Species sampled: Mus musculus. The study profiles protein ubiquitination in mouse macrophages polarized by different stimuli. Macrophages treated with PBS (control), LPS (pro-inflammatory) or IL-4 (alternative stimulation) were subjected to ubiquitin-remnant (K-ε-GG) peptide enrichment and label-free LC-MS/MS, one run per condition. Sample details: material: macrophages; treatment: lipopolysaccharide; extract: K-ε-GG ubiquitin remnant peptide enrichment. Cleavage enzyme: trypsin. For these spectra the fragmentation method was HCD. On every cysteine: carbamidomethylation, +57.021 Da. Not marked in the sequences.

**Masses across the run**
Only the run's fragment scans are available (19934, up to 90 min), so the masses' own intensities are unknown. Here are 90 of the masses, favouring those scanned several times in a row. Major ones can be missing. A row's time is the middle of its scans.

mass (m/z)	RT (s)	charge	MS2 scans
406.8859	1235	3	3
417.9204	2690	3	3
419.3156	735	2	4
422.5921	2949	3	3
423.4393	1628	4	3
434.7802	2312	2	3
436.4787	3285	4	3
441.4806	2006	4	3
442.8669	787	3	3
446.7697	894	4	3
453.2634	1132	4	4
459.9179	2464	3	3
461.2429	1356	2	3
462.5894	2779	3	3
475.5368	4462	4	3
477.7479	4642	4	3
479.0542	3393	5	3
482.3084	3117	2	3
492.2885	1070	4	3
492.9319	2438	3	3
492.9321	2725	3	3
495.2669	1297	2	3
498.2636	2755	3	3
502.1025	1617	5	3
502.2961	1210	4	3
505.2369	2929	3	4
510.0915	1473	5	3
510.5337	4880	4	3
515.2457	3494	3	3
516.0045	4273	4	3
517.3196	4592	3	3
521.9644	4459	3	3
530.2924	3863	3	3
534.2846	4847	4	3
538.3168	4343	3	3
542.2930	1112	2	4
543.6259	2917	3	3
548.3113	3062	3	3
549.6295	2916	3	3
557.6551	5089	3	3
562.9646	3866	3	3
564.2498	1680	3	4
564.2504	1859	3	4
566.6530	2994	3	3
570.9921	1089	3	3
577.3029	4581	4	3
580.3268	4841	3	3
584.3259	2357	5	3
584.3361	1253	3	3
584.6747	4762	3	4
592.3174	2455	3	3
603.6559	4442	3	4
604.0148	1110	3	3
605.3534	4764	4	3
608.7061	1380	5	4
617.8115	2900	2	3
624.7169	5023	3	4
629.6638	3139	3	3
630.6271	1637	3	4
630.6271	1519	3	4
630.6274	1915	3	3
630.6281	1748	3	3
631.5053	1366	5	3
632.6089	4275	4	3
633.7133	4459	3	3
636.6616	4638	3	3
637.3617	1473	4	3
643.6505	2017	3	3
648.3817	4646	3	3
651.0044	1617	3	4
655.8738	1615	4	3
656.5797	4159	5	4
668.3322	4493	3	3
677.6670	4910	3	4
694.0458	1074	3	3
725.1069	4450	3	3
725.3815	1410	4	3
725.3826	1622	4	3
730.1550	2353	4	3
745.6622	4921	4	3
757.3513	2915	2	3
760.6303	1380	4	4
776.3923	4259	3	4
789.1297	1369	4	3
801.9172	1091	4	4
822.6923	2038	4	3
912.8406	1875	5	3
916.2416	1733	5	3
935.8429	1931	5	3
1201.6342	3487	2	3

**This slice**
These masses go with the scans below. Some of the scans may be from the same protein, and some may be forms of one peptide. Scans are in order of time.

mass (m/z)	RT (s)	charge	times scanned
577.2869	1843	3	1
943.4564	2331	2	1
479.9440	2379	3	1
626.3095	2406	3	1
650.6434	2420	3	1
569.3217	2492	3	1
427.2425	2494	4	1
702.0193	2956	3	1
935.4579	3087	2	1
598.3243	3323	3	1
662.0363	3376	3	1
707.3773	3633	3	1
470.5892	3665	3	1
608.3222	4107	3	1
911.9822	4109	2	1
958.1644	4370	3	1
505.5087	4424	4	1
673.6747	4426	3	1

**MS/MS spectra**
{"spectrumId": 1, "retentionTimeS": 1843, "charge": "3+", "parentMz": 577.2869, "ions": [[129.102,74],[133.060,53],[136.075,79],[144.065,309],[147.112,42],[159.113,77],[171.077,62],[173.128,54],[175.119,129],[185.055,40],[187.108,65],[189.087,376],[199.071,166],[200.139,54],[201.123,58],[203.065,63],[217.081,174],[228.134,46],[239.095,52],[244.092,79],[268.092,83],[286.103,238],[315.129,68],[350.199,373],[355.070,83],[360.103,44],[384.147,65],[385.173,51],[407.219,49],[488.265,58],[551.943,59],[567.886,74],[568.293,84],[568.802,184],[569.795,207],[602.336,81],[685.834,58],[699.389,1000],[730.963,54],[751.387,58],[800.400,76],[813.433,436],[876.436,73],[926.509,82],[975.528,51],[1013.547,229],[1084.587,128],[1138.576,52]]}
Fragment matches: 159.113: int. SV-CO, 173.128: int. SI-CO, 175.119: y1, 187.108: int. SV, 189.087: a2, 199.071: b2-H2O, 200.139: int. IN-CO, 201.123: int. SI, 217.081: b2, 228.134: int. IN, 244.092: int. DQ, 286.103: b3-H2O, 315.129: int. DQA, 350.199: y5++, 385.173: b4-H2O, 407.219: y6++, 602.336: y4, 699.389: y5, 813.433: y6, 926.509: y7, 1013.547: y8, 1084.587: y9
Candidates, best first:
* DTSVDQASINPGK[GG]QR (0.99)
Source protein: Hexokinase-3 (Hk3, Q3TRM8)

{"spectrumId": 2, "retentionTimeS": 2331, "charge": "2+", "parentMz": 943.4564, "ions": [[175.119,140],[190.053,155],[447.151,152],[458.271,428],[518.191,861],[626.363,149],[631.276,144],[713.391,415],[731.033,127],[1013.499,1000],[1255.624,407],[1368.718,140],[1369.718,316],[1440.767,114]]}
Fragment matches: 175.119: y1, 190.053: b1, 447.151: b3, 458.271: y4, 518.191: b4, 626.363: y6, 631.276: b5, 713.391: y7, 1013.499: y10, 1255.624: y11, 1368.718: y12
Candidates, best first:
* [Acetyl]-M[Oxidation]EQALK[GG]GQDSPAPSVR (0.99)
Source protein: Hexokinase-3 (Hk3, Q3TRM8)

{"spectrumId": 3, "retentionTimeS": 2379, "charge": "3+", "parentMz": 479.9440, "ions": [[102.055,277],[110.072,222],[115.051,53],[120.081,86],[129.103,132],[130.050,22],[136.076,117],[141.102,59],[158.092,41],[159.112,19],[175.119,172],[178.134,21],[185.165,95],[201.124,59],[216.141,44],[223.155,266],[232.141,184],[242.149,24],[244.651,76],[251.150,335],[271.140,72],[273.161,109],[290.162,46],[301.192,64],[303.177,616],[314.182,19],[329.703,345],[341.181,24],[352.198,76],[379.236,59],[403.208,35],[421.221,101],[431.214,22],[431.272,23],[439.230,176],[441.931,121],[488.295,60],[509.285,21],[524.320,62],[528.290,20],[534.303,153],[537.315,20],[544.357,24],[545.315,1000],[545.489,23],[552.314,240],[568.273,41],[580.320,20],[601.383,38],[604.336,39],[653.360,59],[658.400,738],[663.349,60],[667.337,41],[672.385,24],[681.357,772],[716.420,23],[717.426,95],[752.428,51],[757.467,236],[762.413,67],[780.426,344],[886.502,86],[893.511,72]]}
Fragment matches: 102.055: immonium E, 110.072: immonium H, 158.092: y1-NH3, 175.119: y1, 201.124: int. SL, 223.155: a2, 232.141: y2, 251.150: b2, 273.161: y4++, 303.177: y3, 314.182: int. K[GG]A, 329.703: y5++, 341.181: b6++, 352.198: b3, 379.236: y6++, 421.221: b4-H2O, 431.214: int. TSLE, 439.230: b4, 524.320: a5, 528.290: y4-NH3, 534.303: b5-H2O, 545.315: y4, 552.314: b5, 653.360: a6, 658.400: y5, 663.349: b6-H2O, 681.357: b6, 752.428: a7, 757.467: y6, 762.413: b7-H2O, 780.426: b7, 893.511: b8
Candidates, best first:
* HITSLEVIK[GG]AGR (0.99)
Source protein: Platelet factor 4 (Pf4, Q9Z126)

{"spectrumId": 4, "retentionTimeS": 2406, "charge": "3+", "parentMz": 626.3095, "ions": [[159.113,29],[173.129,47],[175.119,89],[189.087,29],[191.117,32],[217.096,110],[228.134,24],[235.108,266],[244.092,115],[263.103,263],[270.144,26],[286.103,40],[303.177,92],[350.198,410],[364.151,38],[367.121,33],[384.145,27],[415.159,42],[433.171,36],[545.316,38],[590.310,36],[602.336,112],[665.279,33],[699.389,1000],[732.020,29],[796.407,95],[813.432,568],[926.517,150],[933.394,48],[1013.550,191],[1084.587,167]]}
Compared with scan 1, the neutral mass is about 147.07 Da heavier. Recurring here: scan 1's y1, y4, y5, y5++, y6, y7, y8 and y9. Moved by the same mass: scan 1's b2 to 364.151 (b3 here).
Fragment matches: 175.119: y1, 189.087: int. TS, 228.134: int. IN, 235.108: a2, 244.092: int. DQ, 263.103: b2, 303.177: y2, 350.198: y5++, 364.151: b3, 433.171: b4-H2O, 545.316: y3, 602.336: y4, 665.279: b6, 699.389: y5, 796.407: y6-NH3, 813.432: y6, 926.517: y7, 933.394: b9-H2O, 1013.550: y8, 1084.587: y9
Candidates, best first:
* FDTSVDQASINPGK[GG]QR (0.99)
Source protein: Hexokinase-3 (Hk3, Q3TRM8)

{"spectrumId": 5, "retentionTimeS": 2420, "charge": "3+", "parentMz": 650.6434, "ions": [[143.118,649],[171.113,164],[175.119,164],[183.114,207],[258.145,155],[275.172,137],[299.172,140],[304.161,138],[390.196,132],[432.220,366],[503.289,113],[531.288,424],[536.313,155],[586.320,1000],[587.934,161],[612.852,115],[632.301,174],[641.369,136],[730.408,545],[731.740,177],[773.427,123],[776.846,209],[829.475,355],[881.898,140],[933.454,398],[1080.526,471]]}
Fragment matches: 143.118: a2, 171.113: b2, 175.119: y1, 299.172: b3, 304.161: y2, 432.220: y3, 531.288: y4, 773.427: y5, 776.846: y11++, 881.898: y13-NH3++, 933.454: y6, 1080.526: y7
Candidates, best first:
* AVQVDDNQFCK[GG]VQER (0.99)
Source protein: Suppressor of IKBKE 1 (Sike1, Q9CPR7)

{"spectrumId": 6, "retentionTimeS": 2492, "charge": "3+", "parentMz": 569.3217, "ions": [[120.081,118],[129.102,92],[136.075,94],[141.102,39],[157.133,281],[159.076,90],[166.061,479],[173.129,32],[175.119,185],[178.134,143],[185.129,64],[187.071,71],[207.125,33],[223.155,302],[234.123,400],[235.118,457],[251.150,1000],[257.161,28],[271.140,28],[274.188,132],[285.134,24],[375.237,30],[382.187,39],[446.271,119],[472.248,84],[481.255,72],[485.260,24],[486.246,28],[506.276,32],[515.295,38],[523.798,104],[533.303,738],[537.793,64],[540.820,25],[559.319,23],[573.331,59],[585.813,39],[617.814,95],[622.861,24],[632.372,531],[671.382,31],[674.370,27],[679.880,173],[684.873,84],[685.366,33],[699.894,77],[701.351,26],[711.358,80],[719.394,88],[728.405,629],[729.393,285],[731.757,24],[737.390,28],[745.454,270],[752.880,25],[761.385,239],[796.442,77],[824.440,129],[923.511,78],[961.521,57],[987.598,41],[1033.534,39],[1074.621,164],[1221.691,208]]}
Fragment matches: 120.081: immonium F, 159.076: int. SA, 175.119: y1, 207.125: int. HP-CO, 223.155: a2, 235.118: int. HP, 251.150: b2, 257.161: y2-NH3, 274.188: y2, 285.134: int. HF, 375.237: y3, 382.187: int. PHF, 446.271: y4, 472.248: b7-H2O++, 481.255: b7++, 485.260: b4, 515.295: y5-H2O, 533.303: y5, 537.793: b8++, 632.372: y6, 679.880: y11++, 701.351: b6-H2O, 711.358: int. PHFSK[GG], 719.394: y12-H2O++, 728.405: y12++, 745.454: y7, 824.440: int. PHFSK[GG]L, 987.598: y8, 1074.621: y9, 1221.691: y10
Candidates, best first:
* LHPHFSK[GG]LVSATVR (0.99)
Source protein: Hexokinase-3 (Hk3, Q3TRM8)

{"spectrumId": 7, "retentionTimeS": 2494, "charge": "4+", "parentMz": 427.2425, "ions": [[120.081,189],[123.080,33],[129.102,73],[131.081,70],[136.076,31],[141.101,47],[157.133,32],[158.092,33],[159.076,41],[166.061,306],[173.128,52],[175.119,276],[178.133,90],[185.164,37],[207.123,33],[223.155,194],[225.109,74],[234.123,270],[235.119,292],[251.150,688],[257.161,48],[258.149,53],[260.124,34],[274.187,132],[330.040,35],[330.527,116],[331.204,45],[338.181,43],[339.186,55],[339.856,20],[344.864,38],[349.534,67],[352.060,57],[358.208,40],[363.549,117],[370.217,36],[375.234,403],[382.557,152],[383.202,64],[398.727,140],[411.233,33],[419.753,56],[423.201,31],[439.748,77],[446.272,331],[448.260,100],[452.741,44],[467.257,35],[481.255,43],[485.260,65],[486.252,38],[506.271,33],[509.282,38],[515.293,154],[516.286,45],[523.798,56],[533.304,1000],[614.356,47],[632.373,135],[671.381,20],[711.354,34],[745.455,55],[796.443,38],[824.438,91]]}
Same neutral mass as scan 6, in a different charge state and at about the same time. Shared peaks include scan 6's b7++, y1, y2, y3, y4, y5, y6 and y7.
Fragment matches: 120.081: immonium F, 131.081: int. SA-CO, 158.092: y1-NH3, 159.076: int. SA, 175.119: y1, 207.123: int. HP-CO, 223.155: a2, 235.119: int. HP, 251.150: b2, 257.161: y2-NH3, 258.149: y5-H2O++, 260.124: int. SAT, 274.187: y2, 358.208: y3-NH3, 375.234: y3, 446.272: y4, 481.255: b7++, 485.260: b4, 515.293: y5-H2O, 533.304: y5, 614.356: y6-H2O, 632.373: y6, 711.354: int. PHFSK[GG], 745.455: y7, 824.438: int. PHFSK[GG]L
Candidates, best first:
* LHPHFSK[GG]LVSATVR (0.99)
Source protein: Hexokinase-3 (Hk3, Q3TRM8)

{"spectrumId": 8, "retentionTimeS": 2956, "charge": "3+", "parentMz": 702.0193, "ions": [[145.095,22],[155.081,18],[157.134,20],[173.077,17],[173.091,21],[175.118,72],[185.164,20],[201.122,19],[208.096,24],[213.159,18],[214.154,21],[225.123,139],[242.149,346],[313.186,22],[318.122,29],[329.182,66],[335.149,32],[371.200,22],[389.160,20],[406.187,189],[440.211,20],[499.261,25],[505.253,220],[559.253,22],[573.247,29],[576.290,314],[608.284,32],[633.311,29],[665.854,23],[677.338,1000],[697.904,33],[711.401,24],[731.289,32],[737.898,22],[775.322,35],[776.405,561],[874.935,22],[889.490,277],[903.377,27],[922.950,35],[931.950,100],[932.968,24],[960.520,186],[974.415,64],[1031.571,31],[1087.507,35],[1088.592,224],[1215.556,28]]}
Fragment matches: 145.095: int. TA-CO, 155.081: int. TA-H2O, 173.091: int. TA, 175.118: y1, 185.164: int. LV-CO, 201.122: int. VT, 213.159: int. LV, 214.154: a2, 225.123: b2-NH3, 242.149: b2, 313.186: int. GAAL, 318.122: y2-NH3, 329.182: b3, 335.149: y2, 371.200: int. K[GG]GA, 389.160: y3-NH3, 406.187: y3, 440.211: b4-H2O, 505.253: y4, 573.247: b5, 576.290: y5, 608.284: b12++, 677.338: y6, 737.898: y14++, 776.405: y7, 889.490: y8, 922.950: y18-H2O++, 931.950: y18++, 960.520: y9, 1031.571: y10, 1088.592: y11, 1215.556: b12
Candidates, best first:
* LQSEDGSGK[GG]GAALVTAVACR (0.99)
Source protein: Hexokinase-3 (Hk3, Q3TRM8)

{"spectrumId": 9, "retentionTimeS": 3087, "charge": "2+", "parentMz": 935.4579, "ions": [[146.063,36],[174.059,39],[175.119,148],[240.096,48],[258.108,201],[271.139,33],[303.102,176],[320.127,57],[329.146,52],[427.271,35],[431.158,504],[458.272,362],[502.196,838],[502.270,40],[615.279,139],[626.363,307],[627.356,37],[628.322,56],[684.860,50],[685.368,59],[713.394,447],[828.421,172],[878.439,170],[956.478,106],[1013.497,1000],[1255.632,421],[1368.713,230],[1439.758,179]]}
Relative to scan 2, this peptide measures about 16.00 Da lighter. Recurring here: that scan's y1, y4, y6, y7, y10, y11 and y12. Shifted by that mass: scan 2's b1 to 174.059, b3 to 431.158, b4 to 502.196, b5 to 615.279.
Fragment matches: 146.063: a1, 174.059: b1, 175.119: y1, 240.096: int. EQ-H2O, 258.108: int. EQ, 303.102: b2, 329.146: int. EQA, 431.158: b3, 458.272: y4, 502.196: b4, 615.279: b5, 626.363: y6, 628.322: y11++, 684.860: y12++, 685.368: y12++ 13C, 713.394: y7, 828.421: y8, 956.478: y9, 1013.497: y10, 1255.632: y11, 1368.713: y12, 1439.758: y13
Candidates, best first:
* [Acetyl]-MEQALK[GG]GQDSPAPSVR (0.99)
Source protein: Hexokinase-3 (Hk3, Q3TRM8)

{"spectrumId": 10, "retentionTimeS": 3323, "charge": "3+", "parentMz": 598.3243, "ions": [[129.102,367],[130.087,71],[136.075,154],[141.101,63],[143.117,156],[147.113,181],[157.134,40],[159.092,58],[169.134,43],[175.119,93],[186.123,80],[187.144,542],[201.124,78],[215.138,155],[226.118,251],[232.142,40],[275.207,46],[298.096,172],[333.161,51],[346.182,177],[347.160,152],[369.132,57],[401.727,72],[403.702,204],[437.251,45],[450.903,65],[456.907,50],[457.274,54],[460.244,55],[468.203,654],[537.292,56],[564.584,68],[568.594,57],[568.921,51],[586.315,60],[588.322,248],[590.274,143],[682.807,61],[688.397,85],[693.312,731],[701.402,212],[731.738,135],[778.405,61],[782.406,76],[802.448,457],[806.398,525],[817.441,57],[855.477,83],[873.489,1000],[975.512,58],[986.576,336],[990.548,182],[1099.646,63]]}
Fragment matches: 175.119: y1, 187.144: int. TL-CO, 215.138: int. TL, 226.118: int. PQ, 232.142: y2, 298.096: b2, 346.182: y3, 347.160: b6++, 369.132: b3, 401.727: y6++, 403.702: b7++, 437.251: y7++, 457.274: int. TLK[GG], 460.244: b8++, 468.203: b4, 588.322: y4, 693.312: b6, 701.402: y5, 778.405: a7, 802.448: y6, 806.398: b7, 855.477: y7-H2O, 873.489: y7, 986.576: y8, 1099.646: y9
Candidates, best first:
* HCAVPQLIATLK[GG]NGR as its M+1 isotope (0.90)
Source protein: Platelet factor 4 (Pf4, Q9Z126)

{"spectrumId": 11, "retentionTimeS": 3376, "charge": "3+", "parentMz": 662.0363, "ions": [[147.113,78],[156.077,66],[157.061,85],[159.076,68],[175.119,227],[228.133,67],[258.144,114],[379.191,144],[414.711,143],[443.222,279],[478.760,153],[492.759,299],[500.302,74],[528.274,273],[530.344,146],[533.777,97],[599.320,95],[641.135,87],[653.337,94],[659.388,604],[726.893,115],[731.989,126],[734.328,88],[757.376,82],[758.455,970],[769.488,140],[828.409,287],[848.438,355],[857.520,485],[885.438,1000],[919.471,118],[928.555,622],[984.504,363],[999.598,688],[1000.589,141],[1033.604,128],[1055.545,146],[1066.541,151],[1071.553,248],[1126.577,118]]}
Fragment matches: 175.119: y1, 228.133: int. AGV, 379.191: b7++, 414.711: b8++, 443.222: b9++, 492.759: b10++, 500.302: y8++, 528.274: b11++, 530.344: y3, 659.388: y4, 757.376: b7, 758.455: y5, 828.409: b8, 848.438: b16++, 857.520: y6, 885.438: b9, 928.555: y7, 984.504: b10, 999.598: y8, 1055.545: b11, 1126.577: b12
Candidates, best first:
* RAAQLCGAGVAAVVEK[GG]IR as its M+1 isotope (0.99)
Source protein: Hexokinase-3 (Hk3, Q3TRM8)

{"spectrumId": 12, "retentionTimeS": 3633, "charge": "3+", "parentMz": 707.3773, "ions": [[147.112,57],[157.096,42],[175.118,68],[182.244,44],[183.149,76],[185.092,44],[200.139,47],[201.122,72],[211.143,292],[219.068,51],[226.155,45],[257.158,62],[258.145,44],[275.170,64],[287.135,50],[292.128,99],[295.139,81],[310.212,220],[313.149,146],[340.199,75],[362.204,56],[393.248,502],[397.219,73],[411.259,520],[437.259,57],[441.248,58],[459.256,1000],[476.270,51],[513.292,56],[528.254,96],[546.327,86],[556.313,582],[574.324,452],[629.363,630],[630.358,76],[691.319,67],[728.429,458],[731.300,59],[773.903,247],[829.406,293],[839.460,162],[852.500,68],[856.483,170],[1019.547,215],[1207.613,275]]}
Fragment matches: -
Candidates, best first: unidentified

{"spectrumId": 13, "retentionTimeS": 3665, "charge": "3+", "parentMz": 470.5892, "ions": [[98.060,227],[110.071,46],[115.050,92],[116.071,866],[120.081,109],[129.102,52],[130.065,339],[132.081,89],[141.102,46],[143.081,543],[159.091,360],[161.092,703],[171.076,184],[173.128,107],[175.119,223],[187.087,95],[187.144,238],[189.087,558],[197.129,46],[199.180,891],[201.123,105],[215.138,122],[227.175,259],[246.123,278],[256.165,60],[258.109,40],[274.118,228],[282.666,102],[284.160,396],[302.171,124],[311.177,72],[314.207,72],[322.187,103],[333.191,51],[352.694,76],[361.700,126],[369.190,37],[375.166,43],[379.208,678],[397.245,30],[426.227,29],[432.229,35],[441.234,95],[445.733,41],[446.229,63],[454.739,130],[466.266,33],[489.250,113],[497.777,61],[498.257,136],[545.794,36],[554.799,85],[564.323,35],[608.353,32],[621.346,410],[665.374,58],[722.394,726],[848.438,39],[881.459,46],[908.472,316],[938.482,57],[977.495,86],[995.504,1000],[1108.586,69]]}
Fragment matches: 120.081: immonium F, 159.091: immonium W, 161.092: a2, 171.076: b2-H2O, 173.128: int. IS-CO, 175.119: y1, 187.144: int. TL-CO, 189.087: b2, 197.129: int. TL-H2O, 199.180: int. LI-CO, 201.123: int. IS, 215.138: int. TL, 227.175: int. LI, 246.123: int. SW-CO, 274.118: int. SW, 284.160: b3-H2O, 302.171: b3, 311.177: y4++, 314.207: int. LIS, 322.187: y2, 352.694: y5-H2O++, 361.700: y5++, 375.166: int. SWT, 379.208: y3, 397.245: b4-H2O, 445.733: y6-H2O++, 446.229: y6-NH3++, 454.739: y6++, 489.250: y7-H2O++, 498.257: y7++, 545.794: y8-H2O++, 554.799: y8++, 621.346: y4, 722.394: y5, 908.472: y6, 977.495: y7-H2O, 995.504: y7, 1108.586: y8
Candidates, best first:
* STLISWTK[GG]GFR (0.99)
Source protein: Hexokinase-3 (Hk3, Q3TRM8)

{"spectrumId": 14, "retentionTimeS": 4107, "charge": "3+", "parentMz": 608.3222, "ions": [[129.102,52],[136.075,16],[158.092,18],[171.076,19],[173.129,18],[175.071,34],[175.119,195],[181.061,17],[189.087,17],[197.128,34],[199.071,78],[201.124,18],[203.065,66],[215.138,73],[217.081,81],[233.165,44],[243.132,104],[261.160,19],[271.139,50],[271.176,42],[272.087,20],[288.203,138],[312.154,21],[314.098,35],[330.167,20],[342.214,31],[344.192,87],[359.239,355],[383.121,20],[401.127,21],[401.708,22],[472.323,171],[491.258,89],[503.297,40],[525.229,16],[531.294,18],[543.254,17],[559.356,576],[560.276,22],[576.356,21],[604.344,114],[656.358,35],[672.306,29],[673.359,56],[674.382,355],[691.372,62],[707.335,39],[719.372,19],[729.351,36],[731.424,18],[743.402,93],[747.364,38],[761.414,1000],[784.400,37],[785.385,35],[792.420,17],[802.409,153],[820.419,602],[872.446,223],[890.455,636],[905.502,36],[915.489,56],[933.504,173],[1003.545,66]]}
Fragment matches: 158.092: y1-NH3, 173.129: int. LS-CO, 175.071: int. SD-CO, 175.119: y1, 189.087: int. SE-CO, 199.071: int. SE-H2O, 201.124: int. LS, 203.065: int. SD, 215.138: int. EI-CO, 217.081: int. SE, 233.165: int. FL-CO, 243.132: int. EI, 261.160: int. FL, 271.176: y2-NH3, 288.203: y2, 312.154: int. LSE-H2O, 330.167: int. LSE, 342.214: y3-NH3, 344.192: b2, 359.239: y3, 401.708: b6-H2O++, 472.323: y4, 491.258: b3, 503.297: int. K[GG]FL, 559.356: y5, 604.344: b4, 673.359: b5-H2O, 674.382: y6, 691.372: b5, 743.402: y7-H2O, 761.414: y7, 792.420: a6, 802.409: b6-H2O, 820.419: b6, 872.446: y8-H2O, 890.455: y8, 905.502: a7, 915.489: b7-H2O, 933.504: b7, 1003.545: y9
Candidates, best first:
* TK[GG]FLSEIESDSLALR (0.99)
Source protein: Hexokinase-3 (Hk3, Q3TRM8)

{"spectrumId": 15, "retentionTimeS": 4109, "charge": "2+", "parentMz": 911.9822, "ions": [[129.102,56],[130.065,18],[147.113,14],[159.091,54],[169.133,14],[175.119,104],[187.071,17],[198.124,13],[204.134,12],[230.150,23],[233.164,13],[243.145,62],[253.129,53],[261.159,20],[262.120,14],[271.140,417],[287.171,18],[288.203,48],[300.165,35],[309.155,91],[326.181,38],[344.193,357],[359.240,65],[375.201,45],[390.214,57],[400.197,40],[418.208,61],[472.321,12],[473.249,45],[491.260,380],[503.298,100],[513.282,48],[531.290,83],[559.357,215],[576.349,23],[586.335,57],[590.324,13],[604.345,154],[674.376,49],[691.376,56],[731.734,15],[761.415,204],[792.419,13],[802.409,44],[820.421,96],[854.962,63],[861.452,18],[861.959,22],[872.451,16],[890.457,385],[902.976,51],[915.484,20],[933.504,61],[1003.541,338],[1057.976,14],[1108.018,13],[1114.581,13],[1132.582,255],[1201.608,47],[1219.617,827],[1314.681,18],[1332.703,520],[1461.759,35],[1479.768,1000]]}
Same neutral mass as scan 14, at another charge and at about the same time. Recurring here: scan 14's y2, y3, y4, y5, y6, y7, y8 and y9.
Fragment matches: 175.119: y1, 233.164: int. FL-CO, 261.159: int. FL, 288.203: y2, 326.181: b2-H2O, 344.193: b2, 359.240: y3, 390.214: int. K[GG]F, 472.321: y4, 473.249: b3-H2O, 491.260: b3, 503.298: int. K[GG]FL, 559.357: y5, 576.349: a4, 586.335: b4-H2O, 604.345: b4, 674.376: y6, 691.376: b5, 761.415: y7, 792.419: a6, 802.409: b6-H2O, 820.421: b6, 861.452: y14++, 861.959: y14++ 13C, 872.451: y8-H2O, 890.457: y8, 902.976: prec-H2O++, 915.484: b7-H2O, 933.504: b7, 1003.541: y9, 1114.581: y10-H2O, 1132.582: y10, 1201.608: y11-H2O, 1219.617: y11, 1314.681: y12-H2O, 1332.703: y12, 1461.759: y13-H2O, 1479.768: y13
Candidates, best first:
* TK[GG]FLSEIESDSLALR (0.99)
Source protein: Hexokinase-3 (Hk3, Q3TRM8)

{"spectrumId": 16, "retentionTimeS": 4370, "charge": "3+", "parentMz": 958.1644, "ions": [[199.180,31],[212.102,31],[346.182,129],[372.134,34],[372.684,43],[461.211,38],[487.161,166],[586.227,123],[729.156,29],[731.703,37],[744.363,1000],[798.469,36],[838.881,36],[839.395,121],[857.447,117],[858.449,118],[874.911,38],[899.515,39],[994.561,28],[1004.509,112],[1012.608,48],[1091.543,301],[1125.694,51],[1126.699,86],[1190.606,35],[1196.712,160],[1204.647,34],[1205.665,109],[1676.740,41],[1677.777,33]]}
Fragment matches: 199.180: a2, 212.102: int. PN, 346.182: y4, 372.134: int. PNC, 372.684: y8++, 461.211: y5, 487.161: int. PNCD, 586.227: int. PNCDV, 744.363: y8, 798.469: b6, 838.881: y16++, 857.447: y9, 858.449: y9 13C, 899.515: b7, 1004.509: y10, 1012.608: b8, 1091.543: y11, 1125.694: b9, 1190.606: y12, 1196.712: b10, 1676.740: y16
Candidates, best first:
* ILK[GG]ETVTLLAPNCDVSFIPSVDGGGR (0.90)
Source protein: Hexokinase-3 (Hk3, Q3TRM8)

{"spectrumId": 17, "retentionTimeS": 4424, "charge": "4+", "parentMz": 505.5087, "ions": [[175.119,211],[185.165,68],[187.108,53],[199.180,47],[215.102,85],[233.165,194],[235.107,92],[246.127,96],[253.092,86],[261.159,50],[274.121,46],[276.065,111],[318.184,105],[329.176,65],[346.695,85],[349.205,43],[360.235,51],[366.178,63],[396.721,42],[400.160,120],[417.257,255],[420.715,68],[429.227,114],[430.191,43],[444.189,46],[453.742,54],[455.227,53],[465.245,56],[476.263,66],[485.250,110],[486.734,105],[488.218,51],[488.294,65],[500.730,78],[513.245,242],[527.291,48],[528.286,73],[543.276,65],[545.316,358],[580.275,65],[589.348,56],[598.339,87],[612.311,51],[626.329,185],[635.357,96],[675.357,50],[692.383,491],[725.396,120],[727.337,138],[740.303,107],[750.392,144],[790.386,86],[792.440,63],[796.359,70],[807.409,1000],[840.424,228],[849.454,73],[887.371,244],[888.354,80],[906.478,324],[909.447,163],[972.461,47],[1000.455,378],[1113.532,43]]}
Fragment matches: 175.119: y1, 187.108: int. VD-CO, 215.102: int. VD, 233.165: a2, 246.127: int. CI-CO, 253.092: int. DH, 261.159: b2, 274.121: int. CI, 276.065: int. DC, 346.695: y4++, 366.178: int. DHI, 400.160: int. FDH, 417.257: y2, 420.715: b7++, 453.742: y6++, 465.245: int. DHIV, 485.250: a4, 488.218: int. IVDC, 500.730: b8++, 513.245: b4, 528.286: y3-NH3, 545.316: y3, 626.329: b5, 675.357: y4-NH3, 692.383: y4, 725.396: b6, 790.386: y5-NH3, 807.409: y5, 840.424: b7, 906.478: y6, 972.461: a8, 1000.455: b8, 1113.532: b9
Candidates, best first:
* LFDHIVDCIVDFQK[GG]R (0.99)
Source protein: Hexokinase-3 (Hk3, Q3TRM8)

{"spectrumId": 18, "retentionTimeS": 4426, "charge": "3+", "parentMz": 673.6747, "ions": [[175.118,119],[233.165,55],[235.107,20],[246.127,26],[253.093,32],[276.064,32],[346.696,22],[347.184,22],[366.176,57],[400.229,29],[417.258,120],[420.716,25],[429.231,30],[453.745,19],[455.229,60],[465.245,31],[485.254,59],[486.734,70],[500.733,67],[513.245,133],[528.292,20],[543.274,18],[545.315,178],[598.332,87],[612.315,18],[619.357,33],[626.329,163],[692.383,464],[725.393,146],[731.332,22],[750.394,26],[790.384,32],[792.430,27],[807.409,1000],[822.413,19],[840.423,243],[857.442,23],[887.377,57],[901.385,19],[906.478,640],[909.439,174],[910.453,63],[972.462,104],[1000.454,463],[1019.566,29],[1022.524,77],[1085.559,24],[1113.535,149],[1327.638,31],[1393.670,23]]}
The same neutral mass as scan 17, in a different charge state and at about the same time. Recurring here: that scan's y1, y2, y3, y4, y4++, y5, y6 and y6++.
Fragment matches: 175.118: y1, 233.165: a2, 253.093: int. DH, 276.064: int. DC, 346.696: y4++, 366.176: int. DHI, 400.229: y2-NH3, 417.258: y2, 420.716: b7++, 453.745: y6++, 465.245: int. DHIV, 485.254: a4, 500.733: b8++, 513.245: b4, 528.292: y3-NH3, 545.315: y3, 598.332: a5, 626.329: b5, 692.383: y4, 725.393: b6, 790.384: y5-NH3, 807.409: y5, 822.413: y12++, 840.423: b7, 906.478: y6, 972.462: a8, 1000.454: b8, 1019.566: y7, 1113.535: b9, 1327.638: b11, 1393.670: y10
Candidates, best first:
* LFDHIVDCIVDFQK[GG]R (0.99)
Source protein: Hexokinase-3 (Hk3, Q3TRM8)

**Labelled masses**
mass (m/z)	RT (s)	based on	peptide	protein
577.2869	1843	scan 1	DTSVDQASINPGK[GG]QR	Hk3
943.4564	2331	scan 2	[Acetyl]-M[Oxidation]EQALK[GG]GQDSPAPSVR	Hk3
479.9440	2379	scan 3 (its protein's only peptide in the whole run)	HITSLEVIK[GG]AGR	Pf4 (rests on one peptide)
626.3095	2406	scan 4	FDTSVDQASINPGK[GG]QR	Hk3
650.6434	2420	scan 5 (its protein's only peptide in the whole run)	AVQVDDNQFCK[GG]VQER	Sike1 (rests on one peptide)
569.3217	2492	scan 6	LHPHFSK[GG]LVSATVR	Hk3
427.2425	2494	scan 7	LHPHFSK[GG]LVSATVR	Hk3
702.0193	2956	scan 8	LQSEDGSGK[GG]GAALVTAVACR	Hk3
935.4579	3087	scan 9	[Acetyl]-MEQALK[GG]GQDSPAPSVR	Hk3
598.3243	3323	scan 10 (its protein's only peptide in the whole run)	HCAVPQLIATLK[GG]NGR as its M+1 isotope	Pf4 (rests on one peptide)
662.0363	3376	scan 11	RAAQLCGAGVAAVVEK[GG]IR as its M+1 isotope	Hk3
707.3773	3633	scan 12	no label	-
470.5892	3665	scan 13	STLISWTK[GG]GFR	Hk3
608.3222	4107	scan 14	TK[GG]FLSEIESDSLALR	Hk3
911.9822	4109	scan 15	TK[GG]FLSEIESDSLALR	Hk3
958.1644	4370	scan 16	ILK[GG]ETVTLLAPNCDVSFIPSVDGGGR	Hk3
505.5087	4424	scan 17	LFDHIVDCIVDFQK[GG]R	Hk3
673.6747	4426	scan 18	LFDHIVDCIVDFQK[GG]R	Hk3

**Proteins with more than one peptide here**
- Scans 1, 2, 4, 6, 7, 8, 9, 11, 13, 14, 15, 16, 17 and 18: 10 peptides of Hexokinase-3 (Hk3, Q3TRM8). These scans cover residues 56-71, 177-187, 437-462, 579-593, 730-745, 789-803, 834-851, 872-885 and 896-915 of its 922 residues.
- Scans 3 and 10: 2 peptides of Platelet factor 4 (Pf4, Q9Z126). These scans cover residues 58-84 of its 105 residues.